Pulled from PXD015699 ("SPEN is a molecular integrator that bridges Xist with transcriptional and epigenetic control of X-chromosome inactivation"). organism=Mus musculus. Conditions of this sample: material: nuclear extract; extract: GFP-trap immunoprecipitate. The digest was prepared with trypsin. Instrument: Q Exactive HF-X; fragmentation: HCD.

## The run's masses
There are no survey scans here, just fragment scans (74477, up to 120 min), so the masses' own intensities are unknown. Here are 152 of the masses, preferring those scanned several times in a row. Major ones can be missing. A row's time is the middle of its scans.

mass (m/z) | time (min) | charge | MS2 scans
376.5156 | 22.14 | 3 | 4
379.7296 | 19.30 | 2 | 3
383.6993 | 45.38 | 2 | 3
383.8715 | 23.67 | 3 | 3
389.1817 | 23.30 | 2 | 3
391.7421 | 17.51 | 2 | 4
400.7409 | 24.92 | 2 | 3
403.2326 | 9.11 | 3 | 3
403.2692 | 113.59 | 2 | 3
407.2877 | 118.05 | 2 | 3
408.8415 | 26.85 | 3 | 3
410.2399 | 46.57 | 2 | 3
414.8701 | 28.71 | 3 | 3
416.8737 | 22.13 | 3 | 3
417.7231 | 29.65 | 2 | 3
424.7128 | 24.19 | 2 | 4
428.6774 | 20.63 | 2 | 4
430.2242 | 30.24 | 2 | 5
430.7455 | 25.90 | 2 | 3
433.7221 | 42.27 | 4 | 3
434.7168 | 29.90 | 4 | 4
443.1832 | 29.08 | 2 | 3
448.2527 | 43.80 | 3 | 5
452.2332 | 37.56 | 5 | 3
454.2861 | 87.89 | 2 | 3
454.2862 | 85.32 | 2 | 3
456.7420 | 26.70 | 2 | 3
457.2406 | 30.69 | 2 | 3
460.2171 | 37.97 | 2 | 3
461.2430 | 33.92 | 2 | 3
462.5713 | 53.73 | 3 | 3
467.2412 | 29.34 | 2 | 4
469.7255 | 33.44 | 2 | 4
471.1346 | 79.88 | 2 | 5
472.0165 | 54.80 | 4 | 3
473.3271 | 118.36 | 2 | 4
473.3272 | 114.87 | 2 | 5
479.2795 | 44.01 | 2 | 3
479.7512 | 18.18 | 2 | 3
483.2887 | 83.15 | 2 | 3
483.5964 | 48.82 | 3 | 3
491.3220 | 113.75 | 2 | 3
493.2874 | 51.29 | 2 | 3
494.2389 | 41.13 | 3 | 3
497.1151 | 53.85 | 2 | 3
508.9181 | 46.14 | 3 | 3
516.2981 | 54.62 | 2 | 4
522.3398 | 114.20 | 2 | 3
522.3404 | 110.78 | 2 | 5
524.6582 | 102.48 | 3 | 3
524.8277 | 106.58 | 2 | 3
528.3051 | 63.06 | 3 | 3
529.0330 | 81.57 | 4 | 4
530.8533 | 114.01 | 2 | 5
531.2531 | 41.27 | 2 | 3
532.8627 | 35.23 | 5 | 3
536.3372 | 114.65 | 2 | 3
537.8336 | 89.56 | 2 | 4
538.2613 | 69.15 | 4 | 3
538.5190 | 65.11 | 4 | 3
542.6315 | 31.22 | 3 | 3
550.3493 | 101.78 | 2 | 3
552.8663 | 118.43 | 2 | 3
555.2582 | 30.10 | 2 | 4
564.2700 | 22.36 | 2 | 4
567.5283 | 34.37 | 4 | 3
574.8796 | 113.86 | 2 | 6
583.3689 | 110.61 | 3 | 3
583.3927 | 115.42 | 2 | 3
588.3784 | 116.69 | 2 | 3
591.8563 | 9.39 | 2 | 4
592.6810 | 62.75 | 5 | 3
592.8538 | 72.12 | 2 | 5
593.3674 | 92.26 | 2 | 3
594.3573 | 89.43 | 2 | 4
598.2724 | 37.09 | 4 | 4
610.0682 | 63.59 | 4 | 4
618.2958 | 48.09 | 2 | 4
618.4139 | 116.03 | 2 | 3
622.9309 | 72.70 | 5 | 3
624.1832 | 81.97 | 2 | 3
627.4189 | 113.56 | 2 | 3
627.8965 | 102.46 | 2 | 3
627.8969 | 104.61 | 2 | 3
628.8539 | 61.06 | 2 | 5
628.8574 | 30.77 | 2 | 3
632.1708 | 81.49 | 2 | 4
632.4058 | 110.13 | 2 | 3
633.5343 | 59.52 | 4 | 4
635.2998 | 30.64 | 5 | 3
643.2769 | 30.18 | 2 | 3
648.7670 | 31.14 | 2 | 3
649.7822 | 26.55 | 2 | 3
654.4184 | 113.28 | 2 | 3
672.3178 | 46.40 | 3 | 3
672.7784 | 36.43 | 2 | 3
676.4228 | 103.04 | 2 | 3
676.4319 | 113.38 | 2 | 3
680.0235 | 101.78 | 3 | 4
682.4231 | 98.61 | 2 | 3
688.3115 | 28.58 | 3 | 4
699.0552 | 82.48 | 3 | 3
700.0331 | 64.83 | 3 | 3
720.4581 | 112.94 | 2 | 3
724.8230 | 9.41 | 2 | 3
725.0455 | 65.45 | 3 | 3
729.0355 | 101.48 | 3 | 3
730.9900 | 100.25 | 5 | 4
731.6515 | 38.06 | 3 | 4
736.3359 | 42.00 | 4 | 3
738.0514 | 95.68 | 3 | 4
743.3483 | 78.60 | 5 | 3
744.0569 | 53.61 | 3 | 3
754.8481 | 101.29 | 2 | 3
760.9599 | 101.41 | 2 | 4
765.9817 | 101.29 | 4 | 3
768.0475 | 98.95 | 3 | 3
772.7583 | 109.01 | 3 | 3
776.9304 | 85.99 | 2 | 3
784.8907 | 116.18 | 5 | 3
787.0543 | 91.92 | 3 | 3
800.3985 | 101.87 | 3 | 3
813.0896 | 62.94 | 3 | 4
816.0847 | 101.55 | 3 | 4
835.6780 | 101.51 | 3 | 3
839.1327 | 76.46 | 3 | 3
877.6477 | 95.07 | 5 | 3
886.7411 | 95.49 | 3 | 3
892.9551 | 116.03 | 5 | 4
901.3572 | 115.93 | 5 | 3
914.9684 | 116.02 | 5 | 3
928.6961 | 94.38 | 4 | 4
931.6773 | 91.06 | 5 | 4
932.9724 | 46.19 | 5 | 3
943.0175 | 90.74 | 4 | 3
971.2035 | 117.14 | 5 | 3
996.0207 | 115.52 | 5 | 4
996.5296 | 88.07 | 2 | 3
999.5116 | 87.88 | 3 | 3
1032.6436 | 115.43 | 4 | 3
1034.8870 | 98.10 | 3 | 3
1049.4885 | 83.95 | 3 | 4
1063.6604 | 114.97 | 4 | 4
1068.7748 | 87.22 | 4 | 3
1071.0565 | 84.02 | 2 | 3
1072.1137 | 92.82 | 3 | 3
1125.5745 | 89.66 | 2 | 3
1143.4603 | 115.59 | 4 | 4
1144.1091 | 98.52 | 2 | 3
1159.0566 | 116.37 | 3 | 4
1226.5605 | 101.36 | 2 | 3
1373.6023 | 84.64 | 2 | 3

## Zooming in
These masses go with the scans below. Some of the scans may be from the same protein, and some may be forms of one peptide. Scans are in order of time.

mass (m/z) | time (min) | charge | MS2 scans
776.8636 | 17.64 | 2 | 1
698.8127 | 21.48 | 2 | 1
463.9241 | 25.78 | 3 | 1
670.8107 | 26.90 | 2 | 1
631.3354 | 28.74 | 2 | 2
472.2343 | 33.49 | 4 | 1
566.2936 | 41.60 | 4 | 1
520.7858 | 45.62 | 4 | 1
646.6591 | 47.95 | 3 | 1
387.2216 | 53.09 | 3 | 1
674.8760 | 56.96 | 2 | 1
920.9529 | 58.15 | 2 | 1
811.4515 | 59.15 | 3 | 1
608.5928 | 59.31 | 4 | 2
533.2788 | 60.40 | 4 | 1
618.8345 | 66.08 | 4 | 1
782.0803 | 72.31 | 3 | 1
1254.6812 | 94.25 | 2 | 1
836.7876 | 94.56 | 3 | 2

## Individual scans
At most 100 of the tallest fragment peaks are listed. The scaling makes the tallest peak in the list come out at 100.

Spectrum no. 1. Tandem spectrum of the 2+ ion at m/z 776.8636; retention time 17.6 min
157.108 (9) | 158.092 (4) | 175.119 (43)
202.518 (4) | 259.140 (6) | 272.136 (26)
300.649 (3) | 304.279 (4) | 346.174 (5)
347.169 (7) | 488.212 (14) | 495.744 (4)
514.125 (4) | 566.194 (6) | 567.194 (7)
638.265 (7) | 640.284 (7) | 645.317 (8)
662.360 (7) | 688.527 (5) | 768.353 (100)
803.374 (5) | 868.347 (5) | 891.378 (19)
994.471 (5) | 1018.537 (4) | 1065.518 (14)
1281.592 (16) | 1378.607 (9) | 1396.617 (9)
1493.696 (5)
Sequence: RDSEAGSSTPTTSTR
Posterior probability: 90%
Lower-ranked matches: none
Assigned peaks: y1-H2O at 157.108, y1-NH3 at 158.092, y1 at 175.119, y2-NH3 at 259.140, b2 at 272.136, y3-NH3 at 346.174, b4 at 488.212, y6-NH3 at 645.317, parent-NH3²⁺ at 768.353, b9 at 891.378, y10 at 994.471, y11 at 1065.518, y13 at 1281.592, b14 at 1378.607, y14 at 1396.617

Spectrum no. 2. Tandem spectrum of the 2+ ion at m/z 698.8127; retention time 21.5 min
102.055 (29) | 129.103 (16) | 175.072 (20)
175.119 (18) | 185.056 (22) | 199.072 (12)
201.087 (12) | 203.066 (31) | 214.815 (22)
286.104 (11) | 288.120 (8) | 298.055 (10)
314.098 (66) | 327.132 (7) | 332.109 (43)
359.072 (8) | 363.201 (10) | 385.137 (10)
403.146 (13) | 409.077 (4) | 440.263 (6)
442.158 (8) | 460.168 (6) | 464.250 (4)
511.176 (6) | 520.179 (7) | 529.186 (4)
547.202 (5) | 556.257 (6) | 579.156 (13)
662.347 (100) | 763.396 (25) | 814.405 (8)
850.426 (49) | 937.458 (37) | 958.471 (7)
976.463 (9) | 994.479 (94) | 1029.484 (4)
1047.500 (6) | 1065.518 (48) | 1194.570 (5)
Compared with scan 1, this peptide measures about 156.10 Da lighter. Shared peaks include that scan's y1, y10 and y11. Moved by the same mass: that scan's b4 to 332.109 (b3 here).
Sequence: DSEAGSSTPTTSTR
Posterior probability: 99%
Lower-ranked matches: none
Assigned peaks: Imm-E at 102.055, a2 at 175.072, y1 at 175.119, b2-H2O at 185.056, internal EA at 201.087, b2 at 203.066, internal SEA at 288.120, b3-H2O at 314.098, b3 at 332.109, y3 at 363.201, b4-H2O at 385.137, b4 at 403.146, b5-H2O at 442.158, b5 at 460.168, y4 at 464.250, b6-H2O at 529.186, b6 at 547.202, y6 at 662.347, y7 at 763.396, y8 at 850.426, y9 at 937.458, y10-H2O at 976.463, y10 at 994.479, y11-H2O at 1047.500, y11 at 1065.518, y12 at 1194.570

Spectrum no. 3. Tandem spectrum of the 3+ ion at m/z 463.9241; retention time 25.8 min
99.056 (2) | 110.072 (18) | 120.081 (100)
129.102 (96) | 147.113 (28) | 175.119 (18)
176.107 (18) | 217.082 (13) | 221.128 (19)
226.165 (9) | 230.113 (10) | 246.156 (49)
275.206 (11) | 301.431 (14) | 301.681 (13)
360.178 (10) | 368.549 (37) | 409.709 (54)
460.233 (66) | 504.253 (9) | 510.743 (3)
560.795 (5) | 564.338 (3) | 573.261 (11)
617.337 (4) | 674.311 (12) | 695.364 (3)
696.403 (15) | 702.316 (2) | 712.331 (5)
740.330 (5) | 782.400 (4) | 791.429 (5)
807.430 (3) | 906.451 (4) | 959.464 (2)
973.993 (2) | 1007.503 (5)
Sequence: GVLLTDGSEKDKK
Posterior probability: 99%
Lower-ranked matches: none
Assigned peaks: a2 at 129.102, y1 at 147.113, y2 at 275.206, y9²⁺ at 504.253, y10²⁺ at 560.795, y11²⁺ at 617.337, y7 at 791.429, y8 at 906.451, y9 at 1007.503

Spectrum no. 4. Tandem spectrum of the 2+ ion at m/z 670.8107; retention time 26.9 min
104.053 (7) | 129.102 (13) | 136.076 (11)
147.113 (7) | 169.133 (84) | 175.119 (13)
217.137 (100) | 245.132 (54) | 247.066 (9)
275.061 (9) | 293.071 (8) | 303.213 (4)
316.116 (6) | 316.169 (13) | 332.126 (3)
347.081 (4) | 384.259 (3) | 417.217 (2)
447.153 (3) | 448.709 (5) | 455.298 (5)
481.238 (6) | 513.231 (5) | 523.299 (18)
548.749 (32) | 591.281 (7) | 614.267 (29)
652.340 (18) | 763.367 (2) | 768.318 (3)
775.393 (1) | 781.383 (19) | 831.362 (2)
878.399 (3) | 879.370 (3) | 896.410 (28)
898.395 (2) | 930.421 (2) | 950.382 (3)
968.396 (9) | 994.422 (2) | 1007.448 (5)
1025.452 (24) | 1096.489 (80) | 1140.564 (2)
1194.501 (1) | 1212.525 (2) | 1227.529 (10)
Sequence: LMAEDEEGYRK
Posterior probability: 99%
Lower-ranked matches: none
Assigned peaks: Imm-M at 104.053, y1-H2O at 129.102, Imm-Y at 136.076, y1 at 147.113, a2 at 217.137, b2 at 245.132, y2 at 303.213, internal AED at 316.116, b3 at 316.169, internal MAE at 332.126, internal MAED at 447.153, y7²⁺ at 448.709, y8²⁺ at 513.231, y4 at 523.299, y9²⁺ at 548.749, y10²⁺ at 614.267, y5 at 652.340, y6-H2O at 763.367, y6 at 781.383, y7-H2O at 878.399, y7 at 896.410, y8-H2O at 1007.448, y8 at 1025.452, y9 at 1096.489, b10 at 1194.501, y10 at 1227.529

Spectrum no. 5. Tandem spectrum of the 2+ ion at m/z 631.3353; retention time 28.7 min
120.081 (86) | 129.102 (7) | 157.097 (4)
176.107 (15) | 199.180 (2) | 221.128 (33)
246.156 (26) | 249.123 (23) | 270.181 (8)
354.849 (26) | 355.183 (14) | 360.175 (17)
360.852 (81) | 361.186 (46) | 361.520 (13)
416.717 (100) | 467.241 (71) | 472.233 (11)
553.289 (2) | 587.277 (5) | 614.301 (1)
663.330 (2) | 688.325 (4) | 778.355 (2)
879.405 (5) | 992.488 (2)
Against scan 3, this peptide measures about 128.09 Da lighter. Shifted by that mass, divided by the ion's charge: that scan's y7 to 663.330 (y6 here), y8 to 778.355 (y7 here), y9 to 879.405 (y8 here), y11²⁺ to 553.289 (y10²⁺ here).
Sequence: GVLLTDGSEKDK
Posterior probability: 90%
Lower-ranked matches: none
Assigned peaks: a2 at 129.102, b2 at 157.097, b3 at 270.181, y10²⁺ at 553.289, y6 at 663.330, y7 at 778.355, y8 at 879.405, y9 at 992.488

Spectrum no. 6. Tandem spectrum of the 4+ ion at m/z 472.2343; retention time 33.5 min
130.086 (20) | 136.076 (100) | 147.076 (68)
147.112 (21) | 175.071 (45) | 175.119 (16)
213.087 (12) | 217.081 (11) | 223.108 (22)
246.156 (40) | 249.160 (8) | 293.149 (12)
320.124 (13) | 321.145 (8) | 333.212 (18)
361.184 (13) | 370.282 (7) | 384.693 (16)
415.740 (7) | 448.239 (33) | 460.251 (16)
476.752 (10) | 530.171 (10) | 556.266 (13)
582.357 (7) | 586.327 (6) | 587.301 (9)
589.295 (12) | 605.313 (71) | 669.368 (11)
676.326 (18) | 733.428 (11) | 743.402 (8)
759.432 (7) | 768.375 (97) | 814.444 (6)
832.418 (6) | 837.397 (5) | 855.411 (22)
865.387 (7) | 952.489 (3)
Sequence: KKIPDPDSDDVSEVDAR
Posterior probability: 99%
Lower-ranked matches: none
Assigned peaks: y1 at 175.119, y2 at 246.156, y3 at 361.184, b3 at 370.282, y4 at 460.251, b10²⁺ at 556.266, b5 at 582.357, y5 at 589.295, y6 at 676.326

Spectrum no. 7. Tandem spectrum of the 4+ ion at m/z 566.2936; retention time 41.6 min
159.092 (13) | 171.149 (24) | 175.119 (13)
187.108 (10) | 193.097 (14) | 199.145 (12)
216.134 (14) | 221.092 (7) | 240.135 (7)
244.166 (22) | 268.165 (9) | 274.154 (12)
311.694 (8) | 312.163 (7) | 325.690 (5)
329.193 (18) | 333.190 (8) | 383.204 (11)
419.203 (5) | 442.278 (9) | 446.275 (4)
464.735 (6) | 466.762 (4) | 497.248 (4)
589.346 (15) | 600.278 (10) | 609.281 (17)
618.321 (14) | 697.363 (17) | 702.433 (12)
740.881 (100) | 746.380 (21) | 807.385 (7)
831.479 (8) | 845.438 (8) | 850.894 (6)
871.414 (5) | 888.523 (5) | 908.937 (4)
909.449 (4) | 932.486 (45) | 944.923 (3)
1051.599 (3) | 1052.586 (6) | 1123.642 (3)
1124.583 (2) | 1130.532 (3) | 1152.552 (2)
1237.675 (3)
Sequence: HRKEVDYSDSLTEKQWLK
Posterior probability: 99%
Lower-ranked matches: none
Assigned peaks: Imm-W at 159.092, b5²⁺ at 325.690, b6²⁺ at 383.204, y3 at 446.275, b7²⁺ at 464.735, y7²⁺ at 466.762, b10-H2O²⁺ at 600.278, b10²⁺ at 609.281, y5 at 702.433, y12-NH3²⁺ at 740.881, y6 at 831.479, b15²⁺ at 908.937, b9 at 1130.532

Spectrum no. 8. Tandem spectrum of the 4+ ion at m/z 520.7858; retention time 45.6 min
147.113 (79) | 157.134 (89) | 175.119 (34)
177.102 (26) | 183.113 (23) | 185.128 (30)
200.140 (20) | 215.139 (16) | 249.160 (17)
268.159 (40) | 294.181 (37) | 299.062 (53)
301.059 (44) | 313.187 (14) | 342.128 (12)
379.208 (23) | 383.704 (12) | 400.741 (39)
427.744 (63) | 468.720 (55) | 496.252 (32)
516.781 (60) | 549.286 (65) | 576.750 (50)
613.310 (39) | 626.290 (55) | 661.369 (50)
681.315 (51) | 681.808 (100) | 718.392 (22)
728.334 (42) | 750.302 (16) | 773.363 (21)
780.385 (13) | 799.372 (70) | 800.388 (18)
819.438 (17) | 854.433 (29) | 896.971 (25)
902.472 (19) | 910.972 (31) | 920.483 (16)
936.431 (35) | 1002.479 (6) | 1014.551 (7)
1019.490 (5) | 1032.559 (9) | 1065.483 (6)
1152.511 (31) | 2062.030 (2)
Sequence: YLRLDGTTKAEDRGMLLK
Posterior probability: 90%
Lower-ranked matches: none
Assigned peaks: y1 at 147.113, a2 at 249.160, y9²⁺ at 516.781, b5 at 661.369, b6 at 718.392, b7 at 819.438, b15²⁺ at 854.433, b8-H2O at 902.472, b16²⁺ at 910.972, b8 at 920.483, y9-H2O at 1014.551, y9 at 1032.559

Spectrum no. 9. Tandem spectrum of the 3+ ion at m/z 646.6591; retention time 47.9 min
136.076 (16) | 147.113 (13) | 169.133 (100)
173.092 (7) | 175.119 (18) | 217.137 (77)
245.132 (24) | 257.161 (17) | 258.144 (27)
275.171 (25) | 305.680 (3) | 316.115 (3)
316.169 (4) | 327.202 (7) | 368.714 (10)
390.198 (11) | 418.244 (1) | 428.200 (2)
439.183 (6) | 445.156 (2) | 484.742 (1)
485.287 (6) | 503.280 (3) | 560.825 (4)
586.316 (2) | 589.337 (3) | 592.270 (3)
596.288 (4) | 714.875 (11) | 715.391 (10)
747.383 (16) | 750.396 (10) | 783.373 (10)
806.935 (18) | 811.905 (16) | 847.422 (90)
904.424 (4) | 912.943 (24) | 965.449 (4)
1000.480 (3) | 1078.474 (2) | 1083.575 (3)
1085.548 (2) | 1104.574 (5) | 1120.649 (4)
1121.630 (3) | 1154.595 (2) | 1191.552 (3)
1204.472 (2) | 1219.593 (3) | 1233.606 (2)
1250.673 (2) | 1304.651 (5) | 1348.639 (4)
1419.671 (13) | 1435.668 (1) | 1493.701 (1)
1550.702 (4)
Against scan 4, this peptide measures about 597.35 Da heavier. Shared peaks include scan 4's b2, b3 and y1. Moved by the same mass, divided by the ion's charge: that scan's y4 to 1120.649 (y9 here), y7²⁺ to 747.383 (y12²⁺ here), y8²⁺ to 811.905 (y13²⁺ here), y9²⁺ to 847.422 (y14²⁺ here), y10²⁺ to 912.943 (y15²⁺ here).
Sequence: LMAEDEEGYRKLIDQK
Posterior probability: 99%
Lower-ranked matches: none
Assigned peaks: Imm-Y at 136.076, y1 at 147.113, a2 at 217.137, b2 at 245.132, y2-H2O at 257.161, y2-NH3 at 258.144, y2 at 275.171, internal AED at 316.115, b3 at 316.169, y3 at 390.198, internal AEDE at 445.156, y4 at 503.280, y9²⁺ at 560.825, y12²⁺ at 747.383, y13²⁺ at 811.905, y14²⁺ at 847.422, y15-NH3²⁺ at 904.424, y15²⁺ at 912.943, y9 at 1120.649

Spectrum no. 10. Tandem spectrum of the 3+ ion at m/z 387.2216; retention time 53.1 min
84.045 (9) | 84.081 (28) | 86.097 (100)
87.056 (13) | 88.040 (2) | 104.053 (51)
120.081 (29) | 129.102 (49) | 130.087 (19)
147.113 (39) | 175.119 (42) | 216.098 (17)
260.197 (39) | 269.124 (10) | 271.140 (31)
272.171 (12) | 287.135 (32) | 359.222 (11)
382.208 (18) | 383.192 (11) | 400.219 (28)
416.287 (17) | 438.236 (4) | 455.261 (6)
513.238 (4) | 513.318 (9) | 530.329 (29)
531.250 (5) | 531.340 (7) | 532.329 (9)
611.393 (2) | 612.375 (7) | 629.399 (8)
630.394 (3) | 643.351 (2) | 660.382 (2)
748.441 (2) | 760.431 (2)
Sequence: QSALMVNGVLK
Posterior probability: 99%
Lower-ranked matches: none
Assigned peaks: Imm-Q-NH3 at 84.045, Imm-K-NH3 at 84.081, Imm-L/I at 86.097, Imm-N at 87.056, Imm-M at 104.053, y1-H2O at 129.102, y1-NH3 at 130.087, y1 at 147.113, b2 at 216.098, y2 at 260.197, b3-H2O at 269.124, internal VNG at 271.140, b3 at 287.135, b4-H2O at 382.208, b4-NH3 at 383.192, b4 at 400.219, y4 at 416.287, y5 at 530.329, y6-NH3 at 612.375, y6 at 629.399, y7 at 760.431

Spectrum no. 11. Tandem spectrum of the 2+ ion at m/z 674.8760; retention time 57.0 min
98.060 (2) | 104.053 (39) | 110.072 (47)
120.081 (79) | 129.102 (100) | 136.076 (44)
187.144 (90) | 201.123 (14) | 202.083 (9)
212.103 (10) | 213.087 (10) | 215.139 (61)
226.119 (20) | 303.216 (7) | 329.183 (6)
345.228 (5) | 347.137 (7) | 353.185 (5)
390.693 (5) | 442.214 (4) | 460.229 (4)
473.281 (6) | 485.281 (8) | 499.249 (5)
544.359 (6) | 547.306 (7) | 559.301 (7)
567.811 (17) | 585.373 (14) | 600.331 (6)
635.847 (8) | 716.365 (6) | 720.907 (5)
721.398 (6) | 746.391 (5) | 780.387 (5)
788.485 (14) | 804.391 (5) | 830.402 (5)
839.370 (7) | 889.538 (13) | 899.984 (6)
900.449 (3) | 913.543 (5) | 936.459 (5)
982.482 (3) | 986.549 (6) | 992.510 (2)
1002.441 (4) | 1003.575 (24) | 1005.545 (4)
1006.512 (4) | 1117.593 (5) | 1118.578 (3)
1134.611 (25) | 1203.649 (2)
Sequence: TLMNTIMQLRK
Posterior probability: 99%
Lower-ranked matches: none
Assigned peaks: Imm-M at 104.053, y1-H2O at 129.102, a2 at 187.144, b2 at 215.139, y2 at 303.216, internal NTI at 329.183, internal MNT at 347.137, b4-H2O at 442.214, b4 at 460.229, y4 at 544.359, y9-NH3²⁺ at 559.301, y9²⁺ at 567.811, y6 at 788.485, y7 at 889.538, y8-NH3 at 986.549, y8 at 1003.575, y9-NH3 at 1117.593, y9 at 1134.611

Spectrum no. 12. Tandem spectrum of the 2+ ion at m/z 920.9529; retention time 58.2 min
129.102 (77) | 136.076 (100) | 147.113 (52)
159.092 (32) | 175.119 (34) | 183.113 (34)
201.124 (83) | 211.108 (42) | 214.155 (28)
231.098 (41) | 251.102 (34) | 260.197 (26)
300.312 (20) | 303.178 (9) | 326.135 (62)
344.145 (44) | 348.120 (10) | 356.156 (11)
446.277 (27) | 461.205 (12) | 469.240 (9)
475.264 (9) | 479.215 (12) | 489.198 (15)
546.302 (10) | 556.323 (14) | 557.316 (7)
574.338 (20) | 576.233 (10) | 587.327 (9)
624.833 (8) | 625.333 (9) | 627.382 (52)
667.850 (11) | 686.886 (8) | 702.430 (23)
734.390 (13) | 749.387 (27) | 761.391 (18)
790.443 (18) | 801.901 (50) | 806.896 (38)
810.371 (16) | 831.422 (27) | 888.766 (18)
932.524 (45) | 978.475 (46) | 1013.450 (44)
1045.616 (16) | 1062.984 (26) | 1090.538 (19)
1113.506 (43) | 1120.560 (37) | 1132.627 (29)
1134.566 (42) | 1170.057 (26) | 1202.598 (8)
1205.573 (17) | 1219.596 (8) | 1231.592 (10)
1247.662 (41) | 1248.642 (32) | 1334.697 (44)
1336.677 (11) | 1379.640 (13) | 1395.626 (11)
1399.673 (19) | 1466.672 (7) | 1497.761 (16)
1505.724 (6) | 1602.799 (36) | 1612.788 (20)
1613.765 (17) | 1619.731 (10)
Sequence: EVDYSDSLTEKQWLK
Posterior probability: 99%
Lower-ranked matches: none
Assigned peaks: y1-H2O at 129.102, Imm-Y at 136.076, y1 at 147.113, Imm-W at 159.092, a2 at 201.124, b2-H2O at 211.108, internal TE at 231.098, internal YS at 251.102, y2 at 260.197, b3-H2O at 326.135, b3 at 344.145, y3 at 446.277, b4-H2O at 489.198, y4-H2O at 556.323, y4 at 574.338, b5-H2O at 576.233, y11²⁺ at 667.850, y5 at 702.430, y12²⁺ at 749.387, y13²⁺ at 806.896, y7 at 932.524, y9 at 1132.627, y10 at 1247.662, y11 at 1334.697, b12 at 1395.626, y12 at 1497.761, y13 at 1612.788

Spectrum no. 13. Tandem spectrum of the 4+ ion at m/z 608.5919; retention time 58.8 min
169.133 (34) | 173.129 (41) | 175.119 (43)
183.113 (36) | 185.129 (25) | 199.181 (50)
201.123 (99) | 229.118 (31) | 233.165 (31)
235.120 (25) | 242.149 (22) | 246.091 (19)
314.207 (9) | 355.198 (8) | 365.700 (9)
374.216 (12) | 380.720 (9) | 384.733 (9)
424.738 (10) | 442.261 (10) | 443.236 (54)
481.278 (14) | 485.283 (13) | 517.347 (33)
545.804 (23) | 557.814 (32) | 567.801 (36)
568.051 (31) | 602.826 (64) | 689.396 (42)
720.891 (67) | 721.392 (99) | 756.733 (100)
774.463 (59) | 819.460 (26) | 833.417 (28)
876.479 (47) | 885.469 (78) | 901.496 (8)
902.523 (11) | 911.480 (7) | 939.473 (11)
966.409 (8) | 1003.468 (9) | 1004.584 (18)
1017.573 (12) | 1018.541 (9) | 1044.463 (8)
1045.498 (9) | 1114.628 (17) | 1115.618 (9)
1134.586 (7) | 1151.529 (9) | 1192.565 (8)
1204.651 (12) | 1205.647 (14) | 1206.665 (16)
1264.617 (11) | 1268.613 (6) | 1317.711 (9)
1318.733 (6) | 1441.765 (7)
Sequence: IAHRIQELENLPGSLAGDLRTK
Posterior probability: 90%
Lower-ranked matches: none
Assigned peaks: b2 at 185.129, y7²⁺ at 380.720, b7²⁺ at 424.738, b8²⁺ at 481.278, y4 at 517.347, b9²⁺ at 545.804, y11²⁺ at 557.814, b10²⁺ at 602.826, y6 at 689.396, y10 at 1017.573, y11 at 1114.628, b10 at 1204.651, b10 isotope at 1205.647

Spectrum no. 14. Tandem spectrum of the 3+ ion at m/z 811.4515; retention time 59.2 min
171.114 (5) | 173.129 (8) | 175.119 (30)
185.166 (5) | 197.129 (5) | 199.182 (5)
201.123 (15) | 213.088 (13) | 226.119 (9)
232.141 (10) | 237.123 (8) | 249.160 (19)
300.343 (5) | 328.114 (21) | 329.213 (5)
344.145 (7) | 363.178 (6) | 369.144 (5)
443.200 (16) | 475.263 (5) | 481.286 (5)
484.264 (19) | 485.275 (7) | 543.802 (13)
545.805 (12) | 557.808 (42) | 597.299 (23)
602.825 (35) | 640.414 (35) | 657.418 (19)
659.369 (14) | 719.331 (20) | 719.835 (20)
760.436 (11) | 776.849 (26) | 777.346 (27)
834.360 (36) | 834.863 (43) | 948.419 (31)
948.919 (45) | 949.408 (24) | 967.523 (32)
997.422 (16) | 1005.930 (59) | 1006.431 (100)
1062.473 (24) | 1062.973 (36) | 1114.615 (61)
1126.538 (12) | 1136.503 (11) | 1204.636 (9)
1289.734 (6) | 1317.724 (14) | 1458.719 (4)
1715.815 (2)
Sequence: IAHRIQELENLPGSLAGDLRTK as its M+1 isotope
Posterior probability: 60%
Lower-ranked matches: anything else, 40%
Assigned peaks: b8²⁺ at 481.286, b9²⁺ at 545.805, y11²⁺ at 557.808, b10²⁺ at 602.825, b11²⁺ at 659.369, y7 at 760.436, y11 at 1114.615, b10 at 1204.636, a11 at 1289.734, b11 at 1317.724

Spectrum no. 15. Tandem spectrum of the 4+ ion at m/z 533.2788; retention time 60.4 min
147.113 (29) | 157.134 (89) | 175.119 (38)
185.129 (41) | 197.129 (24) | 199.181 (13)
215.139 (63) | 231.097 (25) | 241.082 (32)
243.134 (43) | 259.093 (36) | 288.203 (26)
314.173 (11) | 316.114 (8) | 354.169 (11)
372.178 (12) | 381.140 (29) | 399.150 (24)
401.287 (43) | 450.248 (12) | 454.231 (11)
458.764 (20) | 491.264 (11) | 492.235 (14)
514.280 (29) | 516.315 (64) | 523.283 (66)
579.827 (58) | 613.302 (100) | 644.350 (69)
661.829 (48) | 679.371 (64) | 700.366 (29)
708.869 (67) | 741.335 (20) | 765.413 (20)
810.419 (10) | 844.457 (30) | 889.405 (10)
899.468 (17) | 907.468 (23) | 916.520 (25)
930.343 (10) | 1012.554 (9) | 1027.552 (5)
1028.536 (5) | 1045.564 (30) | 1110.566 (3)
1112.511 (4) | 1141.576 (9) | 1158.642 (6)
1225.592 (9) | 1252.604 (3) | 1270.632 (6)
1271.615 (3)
Sequence: AIEEGTLEEIEEEVRQKK
Posterior probability: 99%
Lower-ranked matches: none
Assigned peaks: y1 at 147.113, a2 at 157.134, b2 at 185.129, internal TL-H2O at 197.129, internal TL at 215.139, internal EE-CO at 231.097, internal EE-H2O at 241.082, internal IE at 243.134, internal EE at 259.093, b3 at 314.173, internal EEG at 316.114, internal IEE-H2O at 354.169, internal IEE at 372.178, y7-NH3²⁺ at 450.248, y7²⁺ at 458.764, y8-H2O²⁺ at 514.280, y8²⁺ at 523.283, y9²⁺ at 579.827, y10²⁺ at 644.350, y11²⁺ at 708.869, y12²⁺ at 765.413, y7 at 916.520, y8-H2O at 1027.552, y8-NH3 at 1028.536, y8 at 1045.564, y9 at 1158.642

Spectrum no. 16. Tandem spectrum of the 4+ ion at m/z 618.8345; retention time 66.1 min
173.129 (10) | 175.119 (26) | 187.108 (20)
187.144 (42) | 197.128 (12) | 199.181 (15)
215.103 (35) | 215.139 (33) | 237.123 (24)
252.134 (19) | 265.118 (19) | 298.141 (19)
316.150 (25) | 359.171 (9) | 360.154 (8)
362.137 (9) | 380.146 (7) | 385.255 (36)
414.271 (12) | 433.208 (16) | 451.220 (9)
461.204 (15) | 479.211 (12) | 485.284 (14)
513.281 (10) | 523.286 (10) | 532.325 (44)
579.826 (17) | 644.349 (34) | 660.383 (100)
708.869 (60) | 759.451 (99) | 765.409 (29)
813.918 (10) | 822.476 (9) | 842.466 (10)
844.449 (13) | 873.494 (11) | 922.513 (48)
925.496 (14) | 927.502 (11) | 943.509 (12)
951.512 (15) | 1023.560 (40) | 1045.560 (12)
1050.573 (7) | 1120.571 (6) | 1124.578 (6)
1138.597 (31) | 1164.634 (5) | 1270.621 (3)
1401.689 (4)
Against scan 15, the neutral mass is about 342.22 Da heavier. The peaks in common include scan 15's y8, y8²⁺, y9²⁺, y10²⁺, y11²⁺ and y12²⁺.
Sequence: TLKAIEEGTLEEIEEEVRQKK
Posterior probability: 90%
Lower-ranked matches: none
Assigned peaks: a2 at 187.144, b2-H2O at 197.128, b2 at 215.139, y3-H2O at 385.255, b4 at 414.271, internal EVRQ at 513.281, y8²⁺ at 523.286, y9²⁺ at 579.826, y10²⁺ at 644.349, y11²⁺ at 708.869, y12²⁺ at 765.409, b8 at 842.466, y14²⁺ at 844.449, b9-H2O at 925.496, b9 at 943.509, y8 at 1045.560

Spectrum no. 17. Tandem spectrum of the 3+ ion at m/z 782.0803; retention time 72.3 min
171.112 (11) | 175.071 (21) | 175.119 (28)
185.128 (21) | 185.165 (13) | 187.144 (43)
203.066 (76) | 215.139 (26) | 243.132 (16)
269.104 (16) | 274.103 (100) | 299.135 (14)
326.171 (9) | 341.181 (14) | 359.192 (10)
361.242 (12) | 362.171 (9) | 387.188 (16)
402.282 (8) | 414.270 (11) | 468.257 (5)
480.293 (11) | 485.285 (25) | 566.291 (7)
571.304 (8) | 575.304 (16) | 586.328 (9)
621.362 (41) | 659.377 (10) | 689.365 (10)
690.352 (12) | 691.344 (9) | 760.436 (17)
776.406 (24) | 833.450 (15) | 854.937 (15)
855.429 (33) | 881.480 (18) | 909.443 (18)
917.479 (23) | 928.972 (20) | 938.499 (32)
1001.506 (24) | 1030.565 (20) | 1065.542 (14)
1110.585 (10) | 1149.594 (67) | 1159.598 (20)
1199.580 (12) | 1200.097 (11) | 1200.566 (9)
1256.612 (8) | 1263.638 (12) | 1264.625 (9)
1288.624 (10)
Against scan 16, the neutral mass is about 128.09 Da lighter. Shared peaks include scan 16's b2 and b4. Shifted by that mass: that scan's y8 to 917.479 (y7 here).
Sequence: TLKAIEEGTLEEIEEEVRQK
Posterior probability: 90%
Lower-ranked matches: none
Assigned peaks: a2 at 187.144, b2 at 215.139, b4 at 414.270, y9-H2O²⁺ at 571.304, y5 at 659.377, parent-NH3³⁺ at 776.406, y15²⁺ at 909.443, y7 at 917.479, y17²⁺ at 1001.506, y8 at 1030.565, y18²⁺ at 1065.542, y9 at 1159.598, y10 at 1288.624
Another precursor seems to contribute: SDALETLGFLNHYQM[+15.9949]KNPNGPYPYTLK, 4+, precursor 782.64. Ions: b2 at 203.066, b3 at 274.103, y3 at 361.242, b4 at 387.188, y5 at 621.362, y7 at 881.480, y8 at 938.499, y10 at 1149.594, y11 at 1263.638

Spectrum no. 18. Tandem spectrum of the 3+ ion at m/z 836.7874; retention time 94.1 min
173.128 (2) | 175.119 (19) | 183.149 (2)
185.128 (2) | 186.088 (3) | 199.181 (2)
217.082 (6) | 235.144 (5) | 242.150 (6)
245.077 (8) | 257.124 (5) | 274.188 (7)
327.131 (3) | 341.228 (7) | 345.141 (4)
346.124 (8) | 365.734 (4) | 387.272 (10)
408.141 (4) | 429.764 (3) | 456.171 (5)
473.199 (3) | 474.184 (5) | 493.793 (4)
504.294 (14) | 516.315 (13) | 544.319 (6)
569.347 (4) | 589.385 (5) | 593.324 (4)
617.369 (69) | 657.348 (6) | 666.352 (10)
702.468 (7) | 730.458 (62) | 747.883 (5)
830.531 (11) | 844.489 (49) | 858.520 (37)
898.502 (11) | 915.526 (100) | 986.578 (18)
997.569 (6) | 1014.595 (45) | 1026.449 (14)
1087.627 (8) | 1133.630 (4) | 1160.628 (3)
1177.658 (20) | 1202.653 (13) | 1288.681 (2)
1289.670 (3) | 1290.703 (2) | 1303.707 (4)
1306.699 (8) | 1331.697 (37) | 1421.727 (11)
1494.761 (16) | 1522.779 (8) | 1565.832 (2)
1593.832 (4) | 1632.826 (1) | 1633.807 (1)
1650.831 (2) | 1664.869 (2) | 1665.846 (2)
Sequence: RLAYLLQQTDEYVANLTELVR
Posterior probability: 99%
Lower-ranked matches: none
Assigned peaks: y1 at 175.119, internal LA at 185.128, internal AN at 186.088, internal TD at 217.082, internal LQ at 242.150, internal DE at 245.077, internal QQ at 257.124, y2 at 274.188, internal QTD-H2O at 327.131, b3 at 341.228, internal QTD at 345.141, internal TDE at 346.124, b6²⁺ at 365.734, y3 at 387.272, internal DEY at 408.141, b7²⁺ at 429.764, internal QQTD at 473.199, internal QTDE at 474.184, b8²⁺ at 493.793, b4 at 504.294, y4 at 516.315, b9²⁺ at 544.319, b11-H2O²⁺ at 657.348, b11²⁺ at 666.352, a6 at 702.468, b6 at 730.458, b12²⁺ at 747.883, y7 at 844.489, b7 at 858.520, y8-NH3 at 898.502, y8 at 915.526, b8 at 986.578, y9-NH3 at 997.569, y9 at 1014.595, b9 at 1087.627, y10-NH3 at 1160.628, y10 at 1177.658, b10 at 1202.653, y11-H2O at 1288.681, y11-NH3 at 1289.670, a11 at 1303.707, y11 at 1306.699, b11 at 1331.697, y12 at 1421.727, b12 at 1494.761, y13 at 1522.779, a13 at 1565.832, b13 at 1593.832, y14-H2O at 1632.826, y14-NH3 at 1633.807, y14 at 1650.831, b14 at 1664.869

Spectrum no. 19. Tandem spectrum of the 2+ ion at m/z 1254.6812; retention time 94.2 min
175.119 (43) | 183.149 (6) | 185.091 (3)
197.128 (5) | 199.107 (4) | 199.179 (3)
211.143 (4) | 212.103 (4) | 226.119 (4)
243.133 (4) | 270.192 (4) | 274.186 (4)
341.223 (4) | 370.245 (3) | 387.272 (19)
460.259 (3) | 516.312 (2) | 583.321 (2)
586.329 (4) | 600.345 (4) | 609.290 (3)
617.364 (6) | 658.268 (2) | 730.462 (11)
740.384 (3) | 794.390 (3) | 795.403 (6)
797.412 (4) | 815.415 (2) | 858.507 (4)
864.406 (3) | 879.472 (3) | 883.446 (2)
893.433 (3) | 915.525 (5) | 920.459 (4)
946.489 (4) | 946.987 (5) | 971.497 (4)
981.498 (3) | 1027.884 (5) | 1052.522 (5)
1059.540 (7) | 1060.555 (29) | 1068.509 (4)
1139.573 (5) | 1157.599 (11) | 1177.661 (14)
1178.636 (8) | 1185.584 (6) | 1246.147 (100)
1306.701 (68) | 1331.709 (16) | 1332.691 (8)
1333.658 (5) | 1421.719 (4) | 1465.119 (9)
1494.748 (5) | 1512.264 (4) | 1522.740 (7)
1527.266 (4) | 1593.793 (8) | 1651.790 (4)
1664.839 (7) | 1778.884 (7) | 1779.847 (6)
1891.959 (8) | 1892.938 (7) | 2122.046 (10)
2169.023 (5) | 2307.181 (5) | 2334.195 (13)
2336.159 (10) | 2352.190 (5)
Same neutral mass as scan 18, at another charge and at about the same time. The peaks in common include scan 18's y1, y2, y3, y4, y8, y10, y11 and y12.
Sequence: RLAYLLQQTDEYVANLTELVR
Posterior probability: 99%
Lower-ranked matches: none
Assigned peaks: y1 at 175.119, internal EL at 243.133, b2 at 270.192, y2 at 274.186, y3-NH3 at 370.245, y3 at 387.272, y4 at 516.312, b5-NH3 at 600.345, y5 at 617.364, b6 at 730.462, b13²⁺ at 797.412, b7 at 858.507, y8 at 915.525, b16²⁺ at 946.489, b16²⁺ isotope at 946.987, b18-H2O²⁺ at 1052.522, y10 at 1177.661, parent-NH3²⁺ at 1246.147, y11 at 1306.701, b11 at 1331.709, y12 at 1421.719, b12 at 1494.748, b14 at 1664.839, b15 at 1778.884, b16 at 1891.959, b18 at 2122.046, b20 at 2334.195

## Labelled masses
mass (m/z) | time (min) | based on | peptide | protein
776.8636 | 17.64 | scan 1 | RDSEAGSSTPTTSTR | Smarca4
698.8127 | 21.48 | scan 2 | DSEAGSSTPTTSTR | Smarca4
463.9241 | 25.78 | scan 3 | GVLLTDGSEKDKK | Smarca4
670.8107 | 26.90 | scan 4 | LMAEDEEGYRK | Smarca4 (or a close relative)
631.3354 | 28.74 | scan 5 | GVLLTDGSEKDK | Smarca4
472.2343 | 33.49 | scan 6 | KKIPDPDSDDVSEVDAR | Smarca4
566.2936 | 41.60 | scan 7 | HRKEVDYSDSLTEKQWLK | Smarca4
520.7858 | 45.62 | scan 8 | YLRLDGTTKAEDRGMLLK | Smarca4
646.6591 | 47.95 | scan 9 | LMAEDEEGYRKLIDQK | Smarca4 (or a close relative)
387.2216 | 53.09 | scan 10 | QSALMVNGVLK | Smarca4
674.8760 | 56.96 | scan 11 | TLMNTIMQLRK | Smarca4 (or a close relative)
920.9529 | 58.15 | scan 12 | EVDYSDSLTEKQWLK | Smarca4
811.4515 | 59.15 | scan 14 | IAHRIQELENLPGSLAGDLRTK as its M+1 isotope (uncertain) | Smarca4, if the peptide is right
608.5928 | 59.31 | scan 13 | IAHRIQELENLPGSLAGDLRTK | Smarca4
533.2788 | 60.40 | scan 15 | AIEEGTLEEIEEEVRQKK | Smarca4
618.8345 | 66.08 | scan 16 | TLKAIEEGTLEEIEEEVRQKK | a variant or close relative of Smarca4
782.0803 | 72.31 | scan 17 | TLKAIEEGTLEEIEEEVRQK | a variant or close relative of Smarca4
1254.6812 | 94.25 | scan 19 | RLAYLLQQTDEYVANLTELVR | Smarca4
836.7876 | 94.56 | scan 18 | RLAYLLQQTDEYVANLTELVR | Smarca4

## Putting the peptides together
- Scans 1, 2, 3, 4, 5, 6, 7, 8, 9, 10, 11, 12, 13, 15, 16, 17, 18 and 19: 17 peptides of SWI/SNF-related matrix-associated actin-dependent regulator of chromatin subfamily A member 4 (Smarca4, Q3TKT4) or of its close relatives. Scan 14 may belong here too.